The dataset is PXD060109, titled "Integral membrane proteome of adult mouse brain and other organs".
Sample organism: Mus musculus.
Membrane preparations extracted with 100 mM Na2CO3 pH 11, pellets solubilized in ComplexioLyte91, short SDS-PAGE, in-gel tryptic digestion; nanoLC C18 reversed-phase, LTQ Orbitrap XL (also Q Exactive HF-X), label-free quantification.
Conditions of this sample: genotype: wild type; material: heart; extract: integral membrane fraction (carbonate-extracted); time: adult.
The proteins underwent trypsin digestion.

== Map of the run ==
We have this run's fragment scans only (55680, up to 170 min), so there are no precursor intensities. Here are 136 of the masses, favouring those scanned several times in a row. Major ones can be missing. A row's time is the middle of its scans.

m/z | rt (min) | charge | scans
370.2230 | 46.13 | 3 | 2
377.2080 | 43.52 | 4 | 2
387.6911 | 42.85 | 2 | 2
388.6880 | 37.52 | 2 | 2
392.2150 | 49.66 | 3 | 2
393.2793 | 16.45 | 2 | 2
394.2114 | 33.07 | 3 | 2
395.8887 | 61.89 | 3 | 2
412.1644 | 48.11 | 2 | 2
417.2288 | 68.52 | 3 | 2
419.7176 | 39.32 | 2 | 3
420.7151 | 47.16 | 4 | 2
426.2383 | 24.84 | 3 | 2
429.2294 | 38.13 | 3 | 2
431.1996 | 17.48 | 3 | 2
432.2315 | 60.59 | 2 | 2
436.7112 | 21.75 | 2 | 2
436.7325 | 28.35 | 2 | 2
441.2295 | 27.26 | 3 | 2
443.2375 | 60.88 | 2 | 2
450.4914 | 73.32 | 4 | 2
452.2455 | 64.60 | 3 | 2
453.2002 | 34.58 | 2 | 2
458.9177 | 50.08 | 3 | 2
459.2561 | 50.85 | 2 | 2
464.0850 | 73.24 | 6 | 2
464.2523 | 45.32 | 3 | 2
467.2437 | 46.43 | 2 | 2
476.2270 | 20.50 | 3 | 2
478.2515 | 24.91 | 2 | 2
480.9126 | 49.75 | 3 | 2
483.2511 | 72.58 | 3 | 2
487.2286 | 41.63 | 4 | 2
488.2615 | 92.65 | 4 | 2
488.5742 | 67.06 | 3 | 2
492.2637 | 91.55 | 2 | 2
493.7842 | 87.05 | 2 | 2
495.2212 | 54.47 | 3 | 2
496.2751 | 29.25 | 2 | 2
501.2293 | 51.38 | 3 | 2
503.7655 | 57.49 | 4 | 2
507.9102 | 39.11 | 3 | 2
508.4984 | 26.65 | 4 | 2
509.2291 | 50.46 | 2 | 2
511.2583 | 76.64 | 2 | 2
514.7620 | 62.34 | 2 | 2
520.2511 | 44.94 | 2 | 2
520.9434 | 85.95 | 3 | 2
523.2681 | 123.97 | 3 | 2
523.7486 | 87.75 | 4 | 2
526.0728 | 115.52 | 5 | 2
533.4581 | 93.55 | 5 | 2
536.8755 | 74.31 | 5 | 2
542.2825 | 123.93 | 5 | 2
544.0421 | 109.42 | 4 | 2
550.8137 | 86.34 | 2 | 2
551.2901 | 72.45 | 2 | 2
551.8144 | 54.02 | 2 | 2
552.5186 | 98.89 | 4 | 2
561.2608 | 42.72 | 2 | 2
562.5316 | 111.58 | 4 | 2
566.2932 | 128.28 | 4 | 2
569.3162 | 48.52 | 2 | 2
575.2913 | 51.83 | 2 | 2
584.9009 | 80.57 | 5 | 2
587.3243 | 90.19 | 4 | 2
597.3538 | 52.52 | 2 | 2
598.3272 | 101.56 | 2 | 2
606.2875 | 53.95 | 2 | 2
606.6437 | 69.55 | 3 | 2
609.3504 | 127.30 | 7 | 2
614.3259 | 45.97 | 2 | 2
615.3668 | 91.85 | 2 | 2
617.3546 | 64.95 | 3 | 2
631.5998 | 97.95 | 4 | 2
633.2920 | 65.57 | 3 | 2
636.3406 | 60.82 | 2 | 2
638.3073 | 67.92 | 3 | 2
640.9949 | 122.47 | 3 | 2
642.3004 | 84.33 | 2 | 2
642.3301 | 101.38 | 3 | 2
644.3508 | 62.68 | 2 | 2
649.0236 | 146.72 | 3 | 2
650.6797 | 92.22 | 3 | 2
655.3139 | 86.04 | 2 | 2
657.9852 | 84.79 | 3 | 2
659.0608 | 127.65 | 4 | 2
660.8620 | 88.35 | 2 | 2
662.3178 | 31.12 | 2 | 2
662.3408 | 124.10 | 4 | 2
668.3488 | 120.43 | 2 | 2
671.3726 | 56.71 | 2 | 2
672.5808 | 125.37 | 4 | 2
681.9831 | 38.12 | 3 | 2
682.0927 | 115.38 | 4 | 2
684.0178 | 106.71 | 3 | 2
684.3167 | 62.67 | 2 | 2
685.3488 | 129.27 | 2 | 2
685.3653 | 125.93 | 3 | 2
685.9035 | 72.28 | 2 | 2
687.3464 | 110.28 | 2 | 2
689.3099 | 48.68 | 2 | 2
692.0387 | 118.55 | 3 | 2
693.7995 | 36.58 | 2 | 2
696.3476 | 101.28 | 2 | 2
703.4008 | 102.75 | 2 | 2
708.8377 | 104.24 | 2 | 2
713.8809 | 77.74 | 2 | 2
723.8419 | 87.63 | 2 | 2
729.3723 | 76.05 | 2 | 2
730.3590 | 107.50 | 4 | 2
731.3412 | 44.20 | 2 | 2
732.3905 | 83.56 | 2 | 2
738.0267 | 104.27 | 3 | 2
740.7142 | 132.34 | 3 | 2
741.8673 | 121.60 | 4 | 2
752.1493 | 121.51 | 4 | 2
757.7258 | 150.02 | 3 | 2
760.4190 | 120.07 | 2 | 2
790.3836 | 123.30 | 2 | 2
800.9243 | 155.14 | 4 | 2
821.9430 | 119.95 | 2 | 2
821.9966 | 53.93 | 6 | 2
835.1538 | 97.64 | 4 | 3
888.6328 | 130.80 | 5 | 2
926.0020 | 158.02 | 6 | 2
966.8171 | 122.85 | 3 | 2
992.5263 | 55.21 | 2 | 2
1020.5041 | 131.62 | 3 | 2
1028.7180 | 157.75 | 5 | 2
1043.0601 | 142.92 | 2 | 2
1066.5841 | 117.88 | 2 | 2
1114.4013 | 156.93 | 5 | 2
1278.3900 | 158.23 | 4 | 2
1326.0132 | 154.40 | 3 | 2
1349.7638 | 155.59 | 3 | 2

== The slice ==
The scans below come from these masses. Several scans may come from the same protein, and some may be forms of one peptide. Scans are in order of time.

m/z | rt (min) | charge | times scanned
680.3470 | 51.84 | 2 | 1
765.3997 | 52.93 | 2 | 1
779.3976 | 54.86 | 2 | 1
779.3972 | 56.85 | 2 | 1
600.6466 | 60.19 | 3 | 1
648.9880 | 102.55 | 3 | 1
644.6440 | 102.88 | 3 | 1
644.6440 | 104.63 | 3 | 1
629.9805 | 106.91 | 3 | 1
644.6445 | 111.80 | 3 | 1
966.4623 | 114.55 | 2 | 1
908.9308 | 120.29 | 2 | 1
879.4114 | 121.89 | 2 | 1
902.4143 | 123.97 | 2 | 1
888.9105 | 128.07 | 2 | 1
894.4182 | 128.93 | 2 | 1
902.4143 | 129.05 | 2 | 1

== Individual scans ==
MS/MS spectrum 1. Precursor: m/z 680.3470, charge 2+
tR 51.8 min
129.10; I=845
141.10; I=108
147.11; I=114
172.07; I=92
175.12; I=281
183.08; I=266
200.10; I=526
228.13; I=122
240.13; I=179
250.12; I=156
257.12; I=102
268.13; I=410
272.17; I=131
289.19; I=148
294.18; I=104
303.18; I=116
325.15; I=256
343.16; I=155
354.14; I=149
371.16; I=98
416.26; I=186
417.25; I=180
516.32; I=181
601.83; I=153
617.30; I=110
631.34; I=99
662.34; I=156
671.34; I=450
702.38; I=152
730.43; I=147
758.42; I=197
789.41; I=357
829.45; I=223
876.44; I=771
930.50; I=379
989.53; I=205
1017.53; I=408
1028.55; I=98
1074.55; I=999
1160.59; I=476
Rank 1: AQGNLSSADVQAAK
Reliability: secure
Protein: Cytochrome b-c1 complex subunit 2, mitochondrial (Uqcrc2, Q9DB77)
Peak identities:
147.11 → y1
289.19 → y3
417.25 → y4
516.32 → y5
631.34 → y6
702.38 → y7
789.41 → y8
876.44 → y9
989.53 → y10
1160.59 → y12
200.10 → b2
257.12 → b3
371.16 → b4
129.10 → y1-H2O
183.08 → b2-NH3
354.14 → b4-NH3
671.34 → parent-H2O++
172.07 → int. GN
228.13 → int. NL
343.16 → int. DVQ

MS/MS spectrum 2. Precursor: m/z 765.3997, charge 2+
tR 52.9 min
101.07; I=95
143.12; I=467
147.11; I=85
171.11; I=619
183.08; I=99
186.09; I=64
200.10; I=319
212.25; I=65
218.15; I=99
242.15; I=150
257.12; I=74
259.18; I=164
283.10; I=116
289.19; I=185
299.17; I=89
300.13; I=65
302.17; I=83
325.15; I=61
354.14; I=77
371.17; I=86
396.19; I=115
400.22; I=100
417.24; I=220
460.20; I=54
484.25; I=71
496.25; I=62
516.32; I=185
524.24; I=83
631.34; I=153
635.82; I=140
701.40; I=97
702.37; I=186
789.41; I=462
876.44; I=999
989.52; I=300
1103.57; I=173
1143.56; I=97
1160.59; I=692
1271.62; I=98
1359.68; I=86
Relative to scan 1, this peptide measures about 170.11 Da heavier. Shared peaks include scan 1's y4, y5, y6, y7, y8, y9, y10 and y12.
Rank 1: AVAQGNLSSADVQAAK
Reliability: secure
Protein: Cytochrome b-c1 complex subunit 2, mitochondrial (Uqcrc2, Q9DB77)
Peak identities:
147.11 → y1
218.15 → y2
289.19 → y3
417.24 → y4
516.32 → y5
631.34 → y6
702.37 → y7
789.41 → y8
876.44 → y9
989.52 → y10
1103.57 → y11
1160.59 → y12
1359.68 → y14
171.11 → b2
242.15 → b3
400.22 → y4-NH3
1143.56 → y12-NH3
1271.62 → y13-NH3
635.82 → y13-H2O++
524.24 → b6-NH3
143.12 → a2
186.09 → int. QG
200.10 → int. AQ
257.12 → int. AQG
299.17 → int. VAQ
300.13 → int. QGN
371.17 → int. AQGN
101.07 → immonium Q

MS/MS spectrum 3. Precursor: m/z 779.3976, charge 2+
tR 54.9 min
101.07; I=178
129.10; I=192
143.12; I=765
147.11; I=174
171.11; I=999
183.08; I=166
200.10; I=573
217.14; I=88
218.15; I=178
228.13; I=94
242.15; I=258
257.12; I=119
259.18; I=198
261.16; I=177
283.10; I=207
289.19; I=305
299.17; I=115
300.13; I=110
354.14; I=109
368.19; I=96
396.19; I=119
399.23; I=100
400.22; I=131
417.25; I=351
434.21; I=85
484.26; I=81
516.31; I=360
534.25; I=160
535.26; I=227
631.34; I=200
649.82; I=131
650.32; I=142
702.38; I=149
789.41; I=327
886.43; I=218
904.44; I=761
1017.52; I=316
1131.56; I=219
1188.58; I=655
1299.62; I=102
Relative to scan 2, the neutral mass is about 28.00 Da heavier. Shared peaks include scan 2's y1, y2, y3, y4, y5, y6, y7 and y8. Moved by the same mass: scan 2's y9 to 904.44, y10 to 1017.52, y11 to 1131.56, y12 to 1188.58.
Rank 1: AVAQGNLS[Formyl]SADVQAAK
Reliability: probable
Protein: Cytochrome b-c1 complex subunit 2, mitochondrial (Uqcrc2, Q9DB77)
Peak identities:
147.11 → y1
218.15 → y2
289.19 → y3
417.25 → y4
516.31 → y5
631.34 → y6
702.38 → y7
789.41 → y8
904.44 → y9
1017.52 → y10
1131.56 → y11
1188.58 → y12
171.11 → b2
242.15 → b3
129.10 → y1-H2O
399.23 → y4-H2O
400.22 → y4-NH3
886.43 → y9-H2O
1299.62 → y13-NH3
649.82 → y13-H2O++
143.12 → a2
200.10 → int. AQ
228.13 → int. NL
257.12 → int. AQG
299.17 → int. VAQ
300.13 → int. QGN
101.07 → immonium Q
650.32 → y13-H2O++ 13C

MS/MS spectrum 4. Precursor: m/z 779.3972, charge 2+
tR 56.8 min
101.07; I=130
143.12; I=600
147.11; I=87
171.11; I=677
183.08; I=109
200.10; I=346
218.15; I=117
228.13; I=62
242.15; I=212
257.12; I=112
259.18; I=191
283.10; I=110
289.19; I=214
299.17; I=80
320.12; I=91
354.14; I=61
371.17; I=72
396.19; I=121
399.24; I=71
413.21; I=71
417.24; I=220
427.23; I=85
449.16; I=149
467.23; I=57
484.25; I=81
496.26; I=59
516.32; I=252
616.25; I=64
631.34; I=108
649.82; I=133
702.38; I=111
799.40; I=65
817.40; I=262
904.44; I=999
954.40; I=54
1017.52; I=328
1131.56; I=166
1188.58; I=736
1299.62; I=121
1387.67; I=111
The same precursor as scan 3, but 2 min later. A modification may sit on another residue here, which would move the fragments between the two sites. Recurring here: that scan's y4, y5, y6, y7, y9, y10, y11 and y12.
Rank 1: AVAQGNLSS[Formyl]ADVQAAK
Reliability: probable
Protein: Cytochrome b-c1 complex subunit 2, mitochondrial (Uqcrc2, Q9DB77)
Peak identities:
147.11 → y1
218.15 → y2
289.19 → y3
417.24 → y4
516.32 → y5
631.34 → y6
702.38 → y7
817.40 → y8
904.44 → y9
1017.52 → y10
1131.56 → y11
1188.58 → y12
1387.67 → y14
171.11 → b2
242.15 → b3
427.23 → b5
399.24 → y4-H2O
799.40 → y8-H2O
1299.62 → y13-NH3
649.82 → y13-H2O++
143.12 → a2
200.10 → int. AQ
228.13 → int. NL
257.12 → int. AQG
299.17 → int. VAQ
371.17 → int. AQGN
101.07 → immonium Q

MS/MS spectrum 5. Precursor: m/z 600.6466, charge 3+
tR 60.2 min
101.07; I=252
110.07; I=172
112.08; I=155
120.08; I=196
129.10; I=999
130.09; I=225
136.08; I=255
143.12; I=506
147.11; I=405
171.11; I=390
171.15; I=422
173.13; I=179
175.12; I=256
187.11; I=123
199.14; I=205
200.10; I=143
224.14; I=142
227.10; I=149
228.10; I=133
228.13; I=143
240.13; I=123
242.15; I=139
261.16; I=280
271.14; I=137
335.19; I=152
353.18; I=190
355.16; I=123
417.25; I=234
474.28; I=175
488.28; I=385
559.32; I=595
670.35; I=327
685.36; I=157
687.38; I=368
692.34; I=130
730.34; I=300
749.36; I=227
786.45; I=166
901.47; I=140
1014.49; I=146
Relative to scan 3, the neutral mass is about 242.14 Da heavier. The peaks in common include scan 3's b2, b3 and y1.
Rank 1: AVAQGNLSSADVQAAK[Formyl]NK
Reliability: probable
Protein: Cytochrome b-c1 complex subunit 2, mitochondrial (Uqcrc2, Q9DB77)
Peak identities:
147.11 → y1
261.16 → y2
417.25 → y3
488.28 → y4
559.32 → y5
687.38 → y6
786.45 → y7
901.47 → y8
171.11 → b2
242.15 → b3
1014.49 → b11
129.10 → y1-H2O
130.09 → y1-NH3
670.35 → y6-NH3
224.14 → b3-H2O
353.18 → b4-NH3
143.12 → a2
200.10 → int. AQ
228.13 → int. NL
271.14 → int. K[Formyl]N
101.07 → immonium Q

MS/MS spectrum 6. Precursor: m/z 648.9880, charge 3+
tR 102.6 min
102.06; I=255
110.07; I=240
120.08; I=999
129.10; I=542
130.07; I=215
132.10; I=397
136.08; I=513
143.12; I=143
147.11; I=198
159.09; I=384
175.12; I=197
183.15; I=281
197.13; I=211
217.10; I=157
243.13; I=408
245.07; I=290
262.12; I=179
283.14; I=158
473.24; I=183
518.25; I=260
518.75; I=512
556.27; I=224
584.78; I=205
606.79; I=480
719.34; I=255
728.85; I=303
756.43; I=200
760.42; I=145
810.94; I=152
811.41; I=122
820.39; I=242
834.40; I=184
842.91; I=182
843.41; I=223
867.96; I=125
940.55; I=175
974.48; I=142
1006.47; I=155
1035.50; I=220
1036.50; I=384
Rank 1: KSM[Carbamidomethyl]AASGNLGHTPFLDEL
Reliability: outside chance
Not ruled out: K[Carbamidomethyl]SMAASGNLGHTPFLDEL, outside chance; KSMAASGNLGH[Carbamidomethyl]TPFLDEL, outside chance
The doubt is over which residue is modified.
Protein: Cytochrome b-c1 complex subunit 2, mitochondrial (Uqcrc2, Q9DB77), if the peptide is right
Peak identities under the best match:
132.10 → y1
974.48 → b10
556.27 → b11++
606.79 → b12++
728.85 → b14++
842.91 → b16++
243.13 → y2-H2O
834.40 → b16-NH3++
473.24 → int. PFLD
102.06 → immonium E
110.07 → immonium H
120.08 → immonium F
843.41 → b16++ 13C

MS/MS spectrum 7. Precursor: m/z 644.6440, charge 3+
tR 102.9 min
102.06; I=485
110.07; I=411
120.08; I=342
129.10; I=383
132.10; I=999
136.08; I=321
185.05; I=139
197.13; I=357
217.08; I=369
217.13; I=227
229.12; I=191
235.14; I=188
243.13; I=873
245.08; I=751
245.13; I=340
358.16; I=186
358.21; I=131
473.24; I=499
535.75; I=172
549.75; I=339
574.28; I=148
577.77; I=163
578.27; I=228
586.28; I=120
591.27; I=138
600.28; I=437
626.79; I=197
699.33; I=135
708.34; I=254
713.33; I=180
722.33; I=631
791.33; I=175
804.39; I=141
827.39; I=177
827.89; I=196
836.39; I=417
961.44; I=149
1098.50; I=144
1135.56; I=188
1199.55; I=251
Rank 1: KSM[Oxidation]AAS[Formyl]GNLGHTPFLDEL
Reliability: outside chance
Not ruled out: KS[Formyl]M[Oxidation]AASGNLGHTPFLDEL, outside chance
The doubt is over which residue is modified.
Protein: Cytochrome b-c1 complex subunit 2, mitochondrial (Uqcrc2, Q9DB77), if the peptide is right
Peak identities under the best match:
132.10 → y1
791.33 → b8
961.44 → b10
1098.50 → b11
549.75 → b11++
1199.55 → b12
600.28 → b12++
722.33 → b14++
836.39 → b16++
243.13 → y2-H2O
358.16 → y3-H2O
1135.56 → b12-CH4SO
591.27 → b12-H2O++
713.33 → b14-H2O++
827.39 → b16-H2O++
827.89 → b16-NH3++
217.08 → int. DE-CO
217.13 → int. PF-CO
229.12 → int. LD
245.08 → int. DE
245.13 → int. PF
358.21 → int. PFL
473.24 → int. PFLD
102.06 → immonium E
110.07 → immonium H
120.08 → immonium F

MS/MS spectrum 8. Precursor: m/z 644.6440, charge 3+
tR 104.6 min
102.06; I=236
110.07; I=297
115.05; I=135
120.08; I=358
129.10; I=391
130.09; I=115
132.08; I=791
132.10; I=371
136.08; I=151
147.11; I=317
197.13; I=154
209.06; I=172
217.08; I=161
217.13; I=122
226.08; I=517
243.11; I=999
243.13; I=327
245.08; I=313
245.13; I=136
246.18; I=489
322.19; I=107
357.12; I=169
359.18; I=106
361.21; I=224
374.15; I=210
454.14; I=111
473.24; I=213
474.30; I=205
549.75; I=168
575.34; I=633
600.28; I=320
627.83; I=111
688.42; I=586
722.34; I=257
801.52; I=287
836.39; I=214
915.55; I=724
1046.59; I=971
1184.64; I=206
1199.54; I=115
Rank 1: KSM[Oxidation]AAS[Formyl]GNLGHTPFLDEL
Reliability: outside chance
Not ruled out: KS[Formyl]M[Oxidation]AASGNLGHTPFLDEL, outside chance
The doubt is over which residue is modified.
Protein: Cytochrome b-c1 complex subunit 2, mitochondrial (Uqcrc2, Q9DB77), if the peptide is right
Peak identities under the best match:
132.10 → y1
549.75 → b11++
1199.54 → b12
600.28 → b12++
722.34 → b14++
836.39 → b16++
243.13 → y2-H2O
102.06 → immonium E
110.07 → immonium H
120.08 → immonium F

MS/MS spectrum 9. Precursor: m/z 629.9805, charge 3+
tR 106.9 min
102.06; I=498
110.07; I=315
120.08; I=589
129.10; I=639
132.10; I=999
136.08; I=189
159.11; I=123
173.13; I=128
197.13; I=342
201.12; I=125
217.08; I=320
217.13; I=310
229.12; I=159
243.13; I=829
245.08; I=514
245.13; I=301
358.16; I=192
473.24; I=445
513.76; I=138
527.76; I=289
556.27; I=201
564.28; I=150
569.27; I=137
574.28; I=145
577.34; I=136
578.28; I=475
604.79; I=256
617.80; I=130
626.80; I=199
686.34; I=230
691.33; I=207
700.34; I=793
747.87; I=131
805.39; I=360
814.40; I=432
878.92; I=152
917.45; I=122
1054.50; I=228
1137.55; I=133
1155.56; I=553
Rank 1: KSMAASGNLGHTPFLDEL
Reliability: probable
Protein: Cytochrome b-c1 complex subunit 2, mitochondrial (Uqcrc2, Q9DB77)
Peak identities:
132.10 → y1
245.13 → b5++
917.45 → b10
1054.50 → b11
527.76 → b11++
1155.56 → b12
578.28 → b12++
626.80 → b13++
700.34 → b14++
814.40 → b16++
878.92 → b17++
243.13 → y2-H2O
358.16 → y3-H2O
1137.55 → b12-H2O
569.27 → b12-H2O++
617.80 → b13-H2O++
691.33 → b14-H2O++
747.87 → b15-H2O++
805.39 → b16-H2O++
201.12 → int. LD-CO
217.08 → int. DE-CO
229.12 → int. LD
245.08 → int. DE
473.24 → int. PFLD
102.06 → immonium E
110.07 → immonium H
120.08 → immonium F

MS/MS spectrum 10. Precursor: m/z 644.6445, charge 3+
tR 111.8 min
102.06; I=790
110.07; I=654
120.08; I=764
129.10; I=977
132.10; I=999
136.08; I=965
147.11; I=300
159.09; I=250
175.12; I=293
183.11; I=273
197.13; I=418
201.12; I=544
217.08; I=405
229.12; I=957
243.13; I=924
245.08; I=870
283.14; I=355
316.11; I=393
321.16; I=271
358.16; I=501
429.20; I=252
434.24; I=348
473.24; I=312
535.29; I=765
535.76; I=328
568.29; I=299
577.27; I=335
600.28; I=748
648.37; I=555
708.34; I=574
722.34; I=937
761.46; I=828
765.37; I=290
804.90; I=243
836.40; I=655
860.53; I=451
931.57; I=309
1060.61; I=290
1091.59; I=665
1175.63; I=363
Rank 1: KSM[Oxidation]AASGNLGHT[Formyl]PFLDEL
Reliability: outside chance
Protein: Cytochrome b-c1 complex subunit 2, mitochondrial (Uqcrc2, Q9DB77), if the peptide is right
Peak identities:
132.10 → y1
535.76 → b11++
600.28 → b12++
722.34 → b14++
836.40 → b16++
243.13 → y2-H2O
358.16 → y3-H2O
473.24 → int. PFLD
102.06 → immonium E
110.07 → immonium H
120.08 → immonium F

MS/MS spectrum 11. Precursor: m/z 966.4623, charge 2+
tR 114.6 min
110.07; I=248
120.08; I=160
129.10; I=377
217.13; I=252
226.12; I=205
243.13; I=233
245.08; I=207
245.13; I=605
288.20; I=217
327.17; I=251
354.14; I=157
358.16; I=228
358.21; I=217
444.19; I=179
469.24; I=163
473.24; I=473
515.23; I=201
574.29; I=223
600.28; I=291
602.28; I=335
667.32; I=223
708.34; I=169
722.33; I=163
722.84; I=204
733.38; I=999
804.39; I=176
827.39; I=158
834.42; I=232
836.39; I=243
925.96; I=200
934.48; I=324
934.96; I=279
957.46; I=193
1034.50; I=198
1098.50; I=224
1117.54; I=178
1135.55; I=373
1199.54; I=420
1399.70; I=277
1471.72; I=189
Rank 1: KS[Formyl]M[Oxidation]AASGNLGHTPFLDEL
Reliability: outside chance
Protein: Cytochrome b-c1 complex subunit 2, mitochondrial (Uqcrc2, Q9DB77), if the peptide is right
Peak identities:
733.38 → y6
834.42 → y7
1098.50 → b11
1199.54 → b12
600.28 → b12++
722.33 → b14++
836.39 → b16++
243.13 → y2-H2O
358.16 → y3-H2O
226.12 → b2-H2O
327.17 → b3-CH4SO
444.19 → b4-H2O
469.24 → b5-CH4SO
515.23 → b5-H2O
1034.50 → b11-CH4SO
1135.55 → b12-CH4SO
827.39 → b16-H2O++
957.46 → parent-H2O++
217.13 → int. PF-CO
245.08 → int. DE
245.13 → int. PF
358.21 → int. PFL
473.24 → int. PFLD
602.28 → int. PFLDE
110.07 → immonium H
120.08 → immonium F
722.84 → b14++ 13C

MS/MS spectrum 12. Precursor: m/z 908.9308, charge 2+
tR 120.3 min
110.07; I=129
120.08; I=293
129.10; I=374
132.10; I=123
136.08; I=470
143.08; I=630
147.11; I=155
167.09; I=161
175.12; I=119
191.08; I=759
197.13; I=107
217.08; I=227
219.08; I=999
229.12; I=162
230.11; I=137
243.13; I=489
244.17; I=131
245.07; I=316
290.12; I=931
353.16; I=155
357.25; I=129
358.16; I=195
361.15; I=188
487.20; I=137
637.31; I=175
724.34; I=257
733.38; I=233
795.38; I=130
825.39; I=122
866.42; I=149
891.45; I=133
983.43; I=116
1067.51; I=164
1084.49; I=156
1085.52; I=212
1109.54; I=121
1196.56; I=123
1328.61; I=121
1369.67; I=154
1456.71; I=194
Relative to scan 9, this peptide measures about 71.07 Da lighter. Recurring here: scan 9's y1. Moved by the same mass: that scan's b11 to 983.43 (b10 here), b12 to 1084.49 (b11 here).
Rank 1: SMAASGNLGH[Carbamidomethyl]TPFLDEL
Reliability: favoured
Protein: Cytochrome b-c1 complex subunit 2, mitochondrial (Uqcrc2, Q9DB77), if the peptide is right
Peak identities:
132.10 → y1
733.38 → y6
1085.52 → y9
1369.67 → y12
1456.71 → y13
219.08 → b2
290.12 → b3
361.15 → b4
983.43 → b10
1084.49 → b11
1328.61 → b13
243.13 → y2-H2O
358.16 → y3-H2O
1067.51 → y9-H2O
487.20 → b6-H2O
191.08 → a2
143.08 → int. AA
217.08 → int. DE-CO
229.12 → int. LD
230.11 → int. AAS
245.07 → int. DE
353.16 → int. GH[Carbamidomethyl]T
110.07 → immonium H
120.08 → immonium F

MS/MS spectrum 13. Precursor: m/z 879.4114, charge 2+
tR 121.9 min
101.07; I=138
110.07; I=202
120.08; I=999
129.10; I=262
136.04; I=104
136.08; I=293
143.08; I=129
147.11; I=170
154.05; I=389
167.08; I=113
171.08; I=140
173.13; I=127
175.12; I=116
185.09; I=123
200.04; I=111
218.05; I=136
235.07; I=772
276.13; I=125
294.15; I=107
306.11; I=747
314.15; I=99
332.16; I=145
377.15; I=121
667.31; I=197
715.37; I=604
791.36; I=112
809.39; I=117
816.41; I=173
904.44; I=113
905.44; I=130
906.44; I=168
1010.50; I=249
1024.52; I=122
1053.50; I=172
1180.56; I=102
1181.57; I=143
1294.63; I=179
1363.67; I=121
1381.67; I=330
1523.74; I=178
Rank 1: SM[Oxidation]AASGNLGHTPFLD[Dehydrated]EL
Reliability: outside chance
Not ruled out: SM[Oxidation]AASGNLGHTPFLDE[Dehydrated]L, outside chance
The doubt is over which residue is modified.
Protein: Cytochrome b-c1 complex subunit 2, mitochondrial (Uqcrc2, Q9DB77), if the peptide is right
Peak identities under the best match:
715.37 → y6
816.41 → y7
1010.50 → y9
1294.63 → y12
1381.67 → y13
1523.74 → y15
235.07 → b2
306.11 → b3
377.15 → b4
1363.67 → y13-H2O
171.08 → b2-CH4SO
143.08 → int. AA
110.07 → immonium H
120.08 → immonium F

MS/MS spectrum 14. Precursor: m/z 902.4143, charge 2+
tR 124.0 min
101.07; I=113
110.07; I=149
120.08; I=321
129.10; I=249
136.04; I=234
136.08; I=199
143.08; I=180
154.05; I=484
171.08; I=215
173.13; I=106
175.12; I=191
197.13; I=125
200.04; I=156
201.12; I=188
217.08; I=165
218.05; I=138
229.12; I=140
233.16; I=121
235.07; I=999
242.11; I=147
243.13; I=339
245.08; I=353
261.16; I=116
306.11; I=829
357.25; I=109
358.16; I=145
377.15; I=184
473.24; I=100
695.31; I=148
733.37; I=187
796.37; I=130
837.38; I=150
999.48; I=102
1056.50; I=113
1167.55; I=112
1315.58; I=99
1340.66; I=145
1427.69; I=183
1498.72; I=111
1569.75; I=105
Rank 1: SM[Oxidation]AASGNLGHT[Formyl]PFLDEL
Reliability: probable
Protein: Cytochrome b-c1 complex subunit 2, mitochondrial (Uqcrc2, Q9DB77)
Peak identities:
733.37 → y6
999.48 → y8
1056.50 → y9
1340.66 → y12
1427.69 → y13
1498.72 → y14
1569.75 → y15
235.07 → b2
306.11 → b3
377.15 → b4
1315.58 → b13
243.13 → y2-H2O
358.16 → y3-H2O
171.08 → b2-CH4SO
242.11 → b3-CH4SO
143.08 → int. AA
201.12 → int. LD-CO
217.08 → int. DE-CO
229.12 → int. LD
233.16 → int. FL-CO
245.08 → int. DE
261.16 → int. FL
473.24 → int. PFLD
110.07 → immonium H
120.08 → immonium F

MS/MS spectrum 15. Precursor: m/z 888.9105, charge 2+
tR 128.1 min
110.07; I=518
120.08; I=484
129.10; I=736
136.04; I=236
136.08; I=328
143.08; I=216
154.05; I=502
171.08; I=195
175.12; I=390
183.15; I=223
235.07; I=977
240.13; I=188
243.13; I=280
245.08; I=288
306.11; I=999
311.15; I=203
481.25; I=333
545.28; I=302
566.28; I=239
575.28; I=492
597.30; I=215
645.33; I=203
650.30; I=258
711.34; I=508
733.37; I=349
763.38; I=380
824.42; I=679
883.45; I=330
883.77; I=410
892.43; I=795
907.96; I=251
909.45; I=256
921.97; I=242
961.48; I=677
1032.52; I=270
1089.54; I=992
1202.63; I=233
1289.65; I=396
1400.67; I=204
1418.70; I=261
Rank 1: SM[Oxidation]AASGN[Deamidated]LGHTPFLDEL
Reliability: uncertain
Protein: Cytochrome b-c1 complex subunit 2, mitochondrial (Uqcrc2, Q9DB77), if the peptide is right
Peak identities:
733.37 → y6
1400.67 → y13
235.07 → b2
306.11 → b3
243.13 → y2-H2O
171.08 → b2-CH4SO
110.07 → immonium H
120.08 → immonium F

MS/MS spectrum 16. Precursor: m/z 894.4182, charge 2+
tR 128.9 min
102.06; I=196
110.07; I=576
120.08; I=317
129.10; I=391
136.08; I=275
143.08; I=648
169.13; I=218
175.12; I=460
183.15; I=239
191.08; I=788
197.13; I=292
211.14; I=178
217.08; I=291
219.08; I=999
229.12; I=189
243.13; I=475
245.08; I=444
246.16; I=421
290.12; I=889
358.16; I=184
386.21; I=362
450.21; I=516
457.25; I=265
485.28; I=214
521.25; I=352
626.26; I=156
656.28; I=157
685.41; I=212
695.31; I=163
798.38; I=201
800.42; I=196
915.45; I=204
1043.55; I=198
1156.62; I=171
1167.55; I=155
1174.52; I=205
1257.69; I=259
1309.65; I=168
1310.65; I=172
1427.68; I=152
Rank 1: SMAAS[Formyl]GNLGHTPFLDEL
Reliability: outside chance
Not ruled out: SMAASGNLGHT[Formyl]PFLDEL, outside chance
The doubt is over which residue is modified.
Protein: Cytochrome b-c1 complex subunit 2, mitochondrial (Uqcrc2, Q9DB77), if the peptide is right
Peak identities under the best match:
1427.68 → y13
219.08 → b2
290.12 → b3
243.13 → y2-H2O
358.16 → y3-H2O
191.08 → a2
102.06 → immonium E
110.07 → immonium H
120.08 → immonium F

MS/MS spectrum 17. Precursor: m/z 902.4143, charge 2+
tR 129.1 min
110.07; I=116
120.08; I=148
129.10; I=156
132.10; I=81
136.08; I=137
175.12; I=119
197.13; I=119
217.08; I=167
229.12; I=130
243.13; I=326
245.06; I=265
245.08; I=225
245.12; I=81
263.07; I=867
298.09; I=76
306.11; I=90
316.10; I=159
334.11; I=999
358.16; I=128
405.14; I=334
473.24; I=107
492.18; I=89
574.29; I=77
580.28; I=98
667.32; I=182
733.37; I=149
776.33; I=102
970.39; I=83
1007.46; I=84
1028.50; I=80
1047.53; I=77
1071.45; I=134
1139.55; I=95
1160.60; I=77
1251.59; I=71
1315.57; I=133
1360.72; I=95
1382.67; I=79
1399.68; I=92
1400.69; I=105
Against scan 9, the neutral mass is about 84.11 Da lighter. Recurring here: that scan's y1. Shifted by that mass: scan 9's b11 to 970.39 (b10 here), b12 to 1071.45 (b11 here).
Rank 1: [Formyl]-SM[Oxidation]AASGNLGHTPFLDEL
Reliability: favoured
Not ruled out: S[Formyl]M[Oxidation]AASGNLGHTPFLDEL, outside chance
The doubt is over which residue is modified.
Protein: Cytochrome b-c1 complex subunit 2, mitochondrial (Uqcrc2, Q9DB77)
Peak identities under the best match:
132.10 → y1
733.37 → y6
1028.50 → y9
1399.68 → y13
263.07 → b2
334.11 → b3
405.14 → b4
492.18 → b5
776.33 → b8
970.39 → b10
1071.45 → b11
1315.57 → b13
243.13 → y2-H2O
358.16 → y3-H2O
1382.67 → y13-NH3
245.06 → b2-H2O
316.10 → b3-H2O
306.11 → a3
217.08 → int. DE-CO
229.12 → int. LD
245.08 → int. DE
473.24 → int. PFLD
110.07 → immonium H
120.08 → immonium F
1400.69 → y13 13C

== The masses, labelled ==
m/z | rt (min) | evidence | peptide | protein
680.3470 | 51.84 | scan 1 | AQGNLSSADVQAAK | Uqcrc2
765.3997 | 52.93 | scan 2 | AVAQGNLSSADVQAAK | Uqcrc2
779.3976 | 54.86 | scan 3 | AVAQGNLS[Formyl]SADVQAAK | Uqcrc2
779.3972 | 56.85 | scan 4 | AVAQGNLSS[Formyl]ADVQAAK | Uqcrc2
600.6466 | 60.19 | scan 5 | AVAQGNLSSADVQAAK[Formyl]NK | Uqcrc2
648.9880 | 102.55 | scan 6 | KSM[Carbamidomethyl]AASGNLGHTPFLDEL (only a guess) | Uqcrc2, if the peptide is right
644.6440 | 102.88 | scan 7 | KSM[Oxidation]AAS[Formyl]GNLGHTPFLDEL (only a guess) | Uqcrc2, if the peptide is right
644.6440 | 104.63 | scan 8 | KSM[Oxidation]AAS[Formyl]GNLGHTPFLDEL (only a guess) | Uqcrc2, if the peptide is right
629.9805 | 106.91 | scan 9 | KSMAASGNLGHTPFLDEL | Uqcrc2
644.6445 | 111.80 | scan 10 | KSM[Oxidation]AASGNLGHT[Formyl]PFLDEL (only a guess) | Uqcrc2, if the peptide is right
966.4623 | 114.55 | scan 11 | KS[Formyl]M[Oxidation]AASGNLGHTPFLDEL (only a guess) | Uqcrc2, if the peptide is right
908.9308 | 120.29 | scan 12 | SMAASGNLGH[Carbamidomethyl]TPFLDEL (uncertain) | Uqcrc2, if the peptide is right
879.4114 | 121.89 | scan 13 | SM[Oxidation]AASGNLGHTPFLD[Dehydrated]EL (only a guess) | Uqcrc2, if the peptide is right
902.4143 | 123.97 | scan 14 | SM[Oxidation]AASGNLGHT[Formyl]PFLDEL | Uqcrc2
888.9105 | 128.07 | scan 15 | SM[Oxidation]AASGN[Deamidated]LGHTPFLDEL (only a guess) | Uqcrc2, if the peptide is right
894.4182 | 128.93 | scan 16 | SMAAS[Formyl]GNLGHTPFLDEL (only a guess) | Uqcrc2, if the peptide is right
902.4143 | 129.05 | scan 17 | [Formyl]-SM[Oxidation]AASGNLGHTPFLDEL (site uncertain) | Uqcrc2

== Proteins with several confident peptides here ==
- Scans 1, 2, 3, 4, 5, 9, 14 and 17: 5 peptides of Cytochrome b-c1 complex subunit 2, mitochondrial (Uqcrc2, Q9DB77). These scans cover residues 360-377 and 436-453 of its 453 residues. Scans 6, 7, 8, 10, 11, 12, 13, 15 and 16 may belong here too.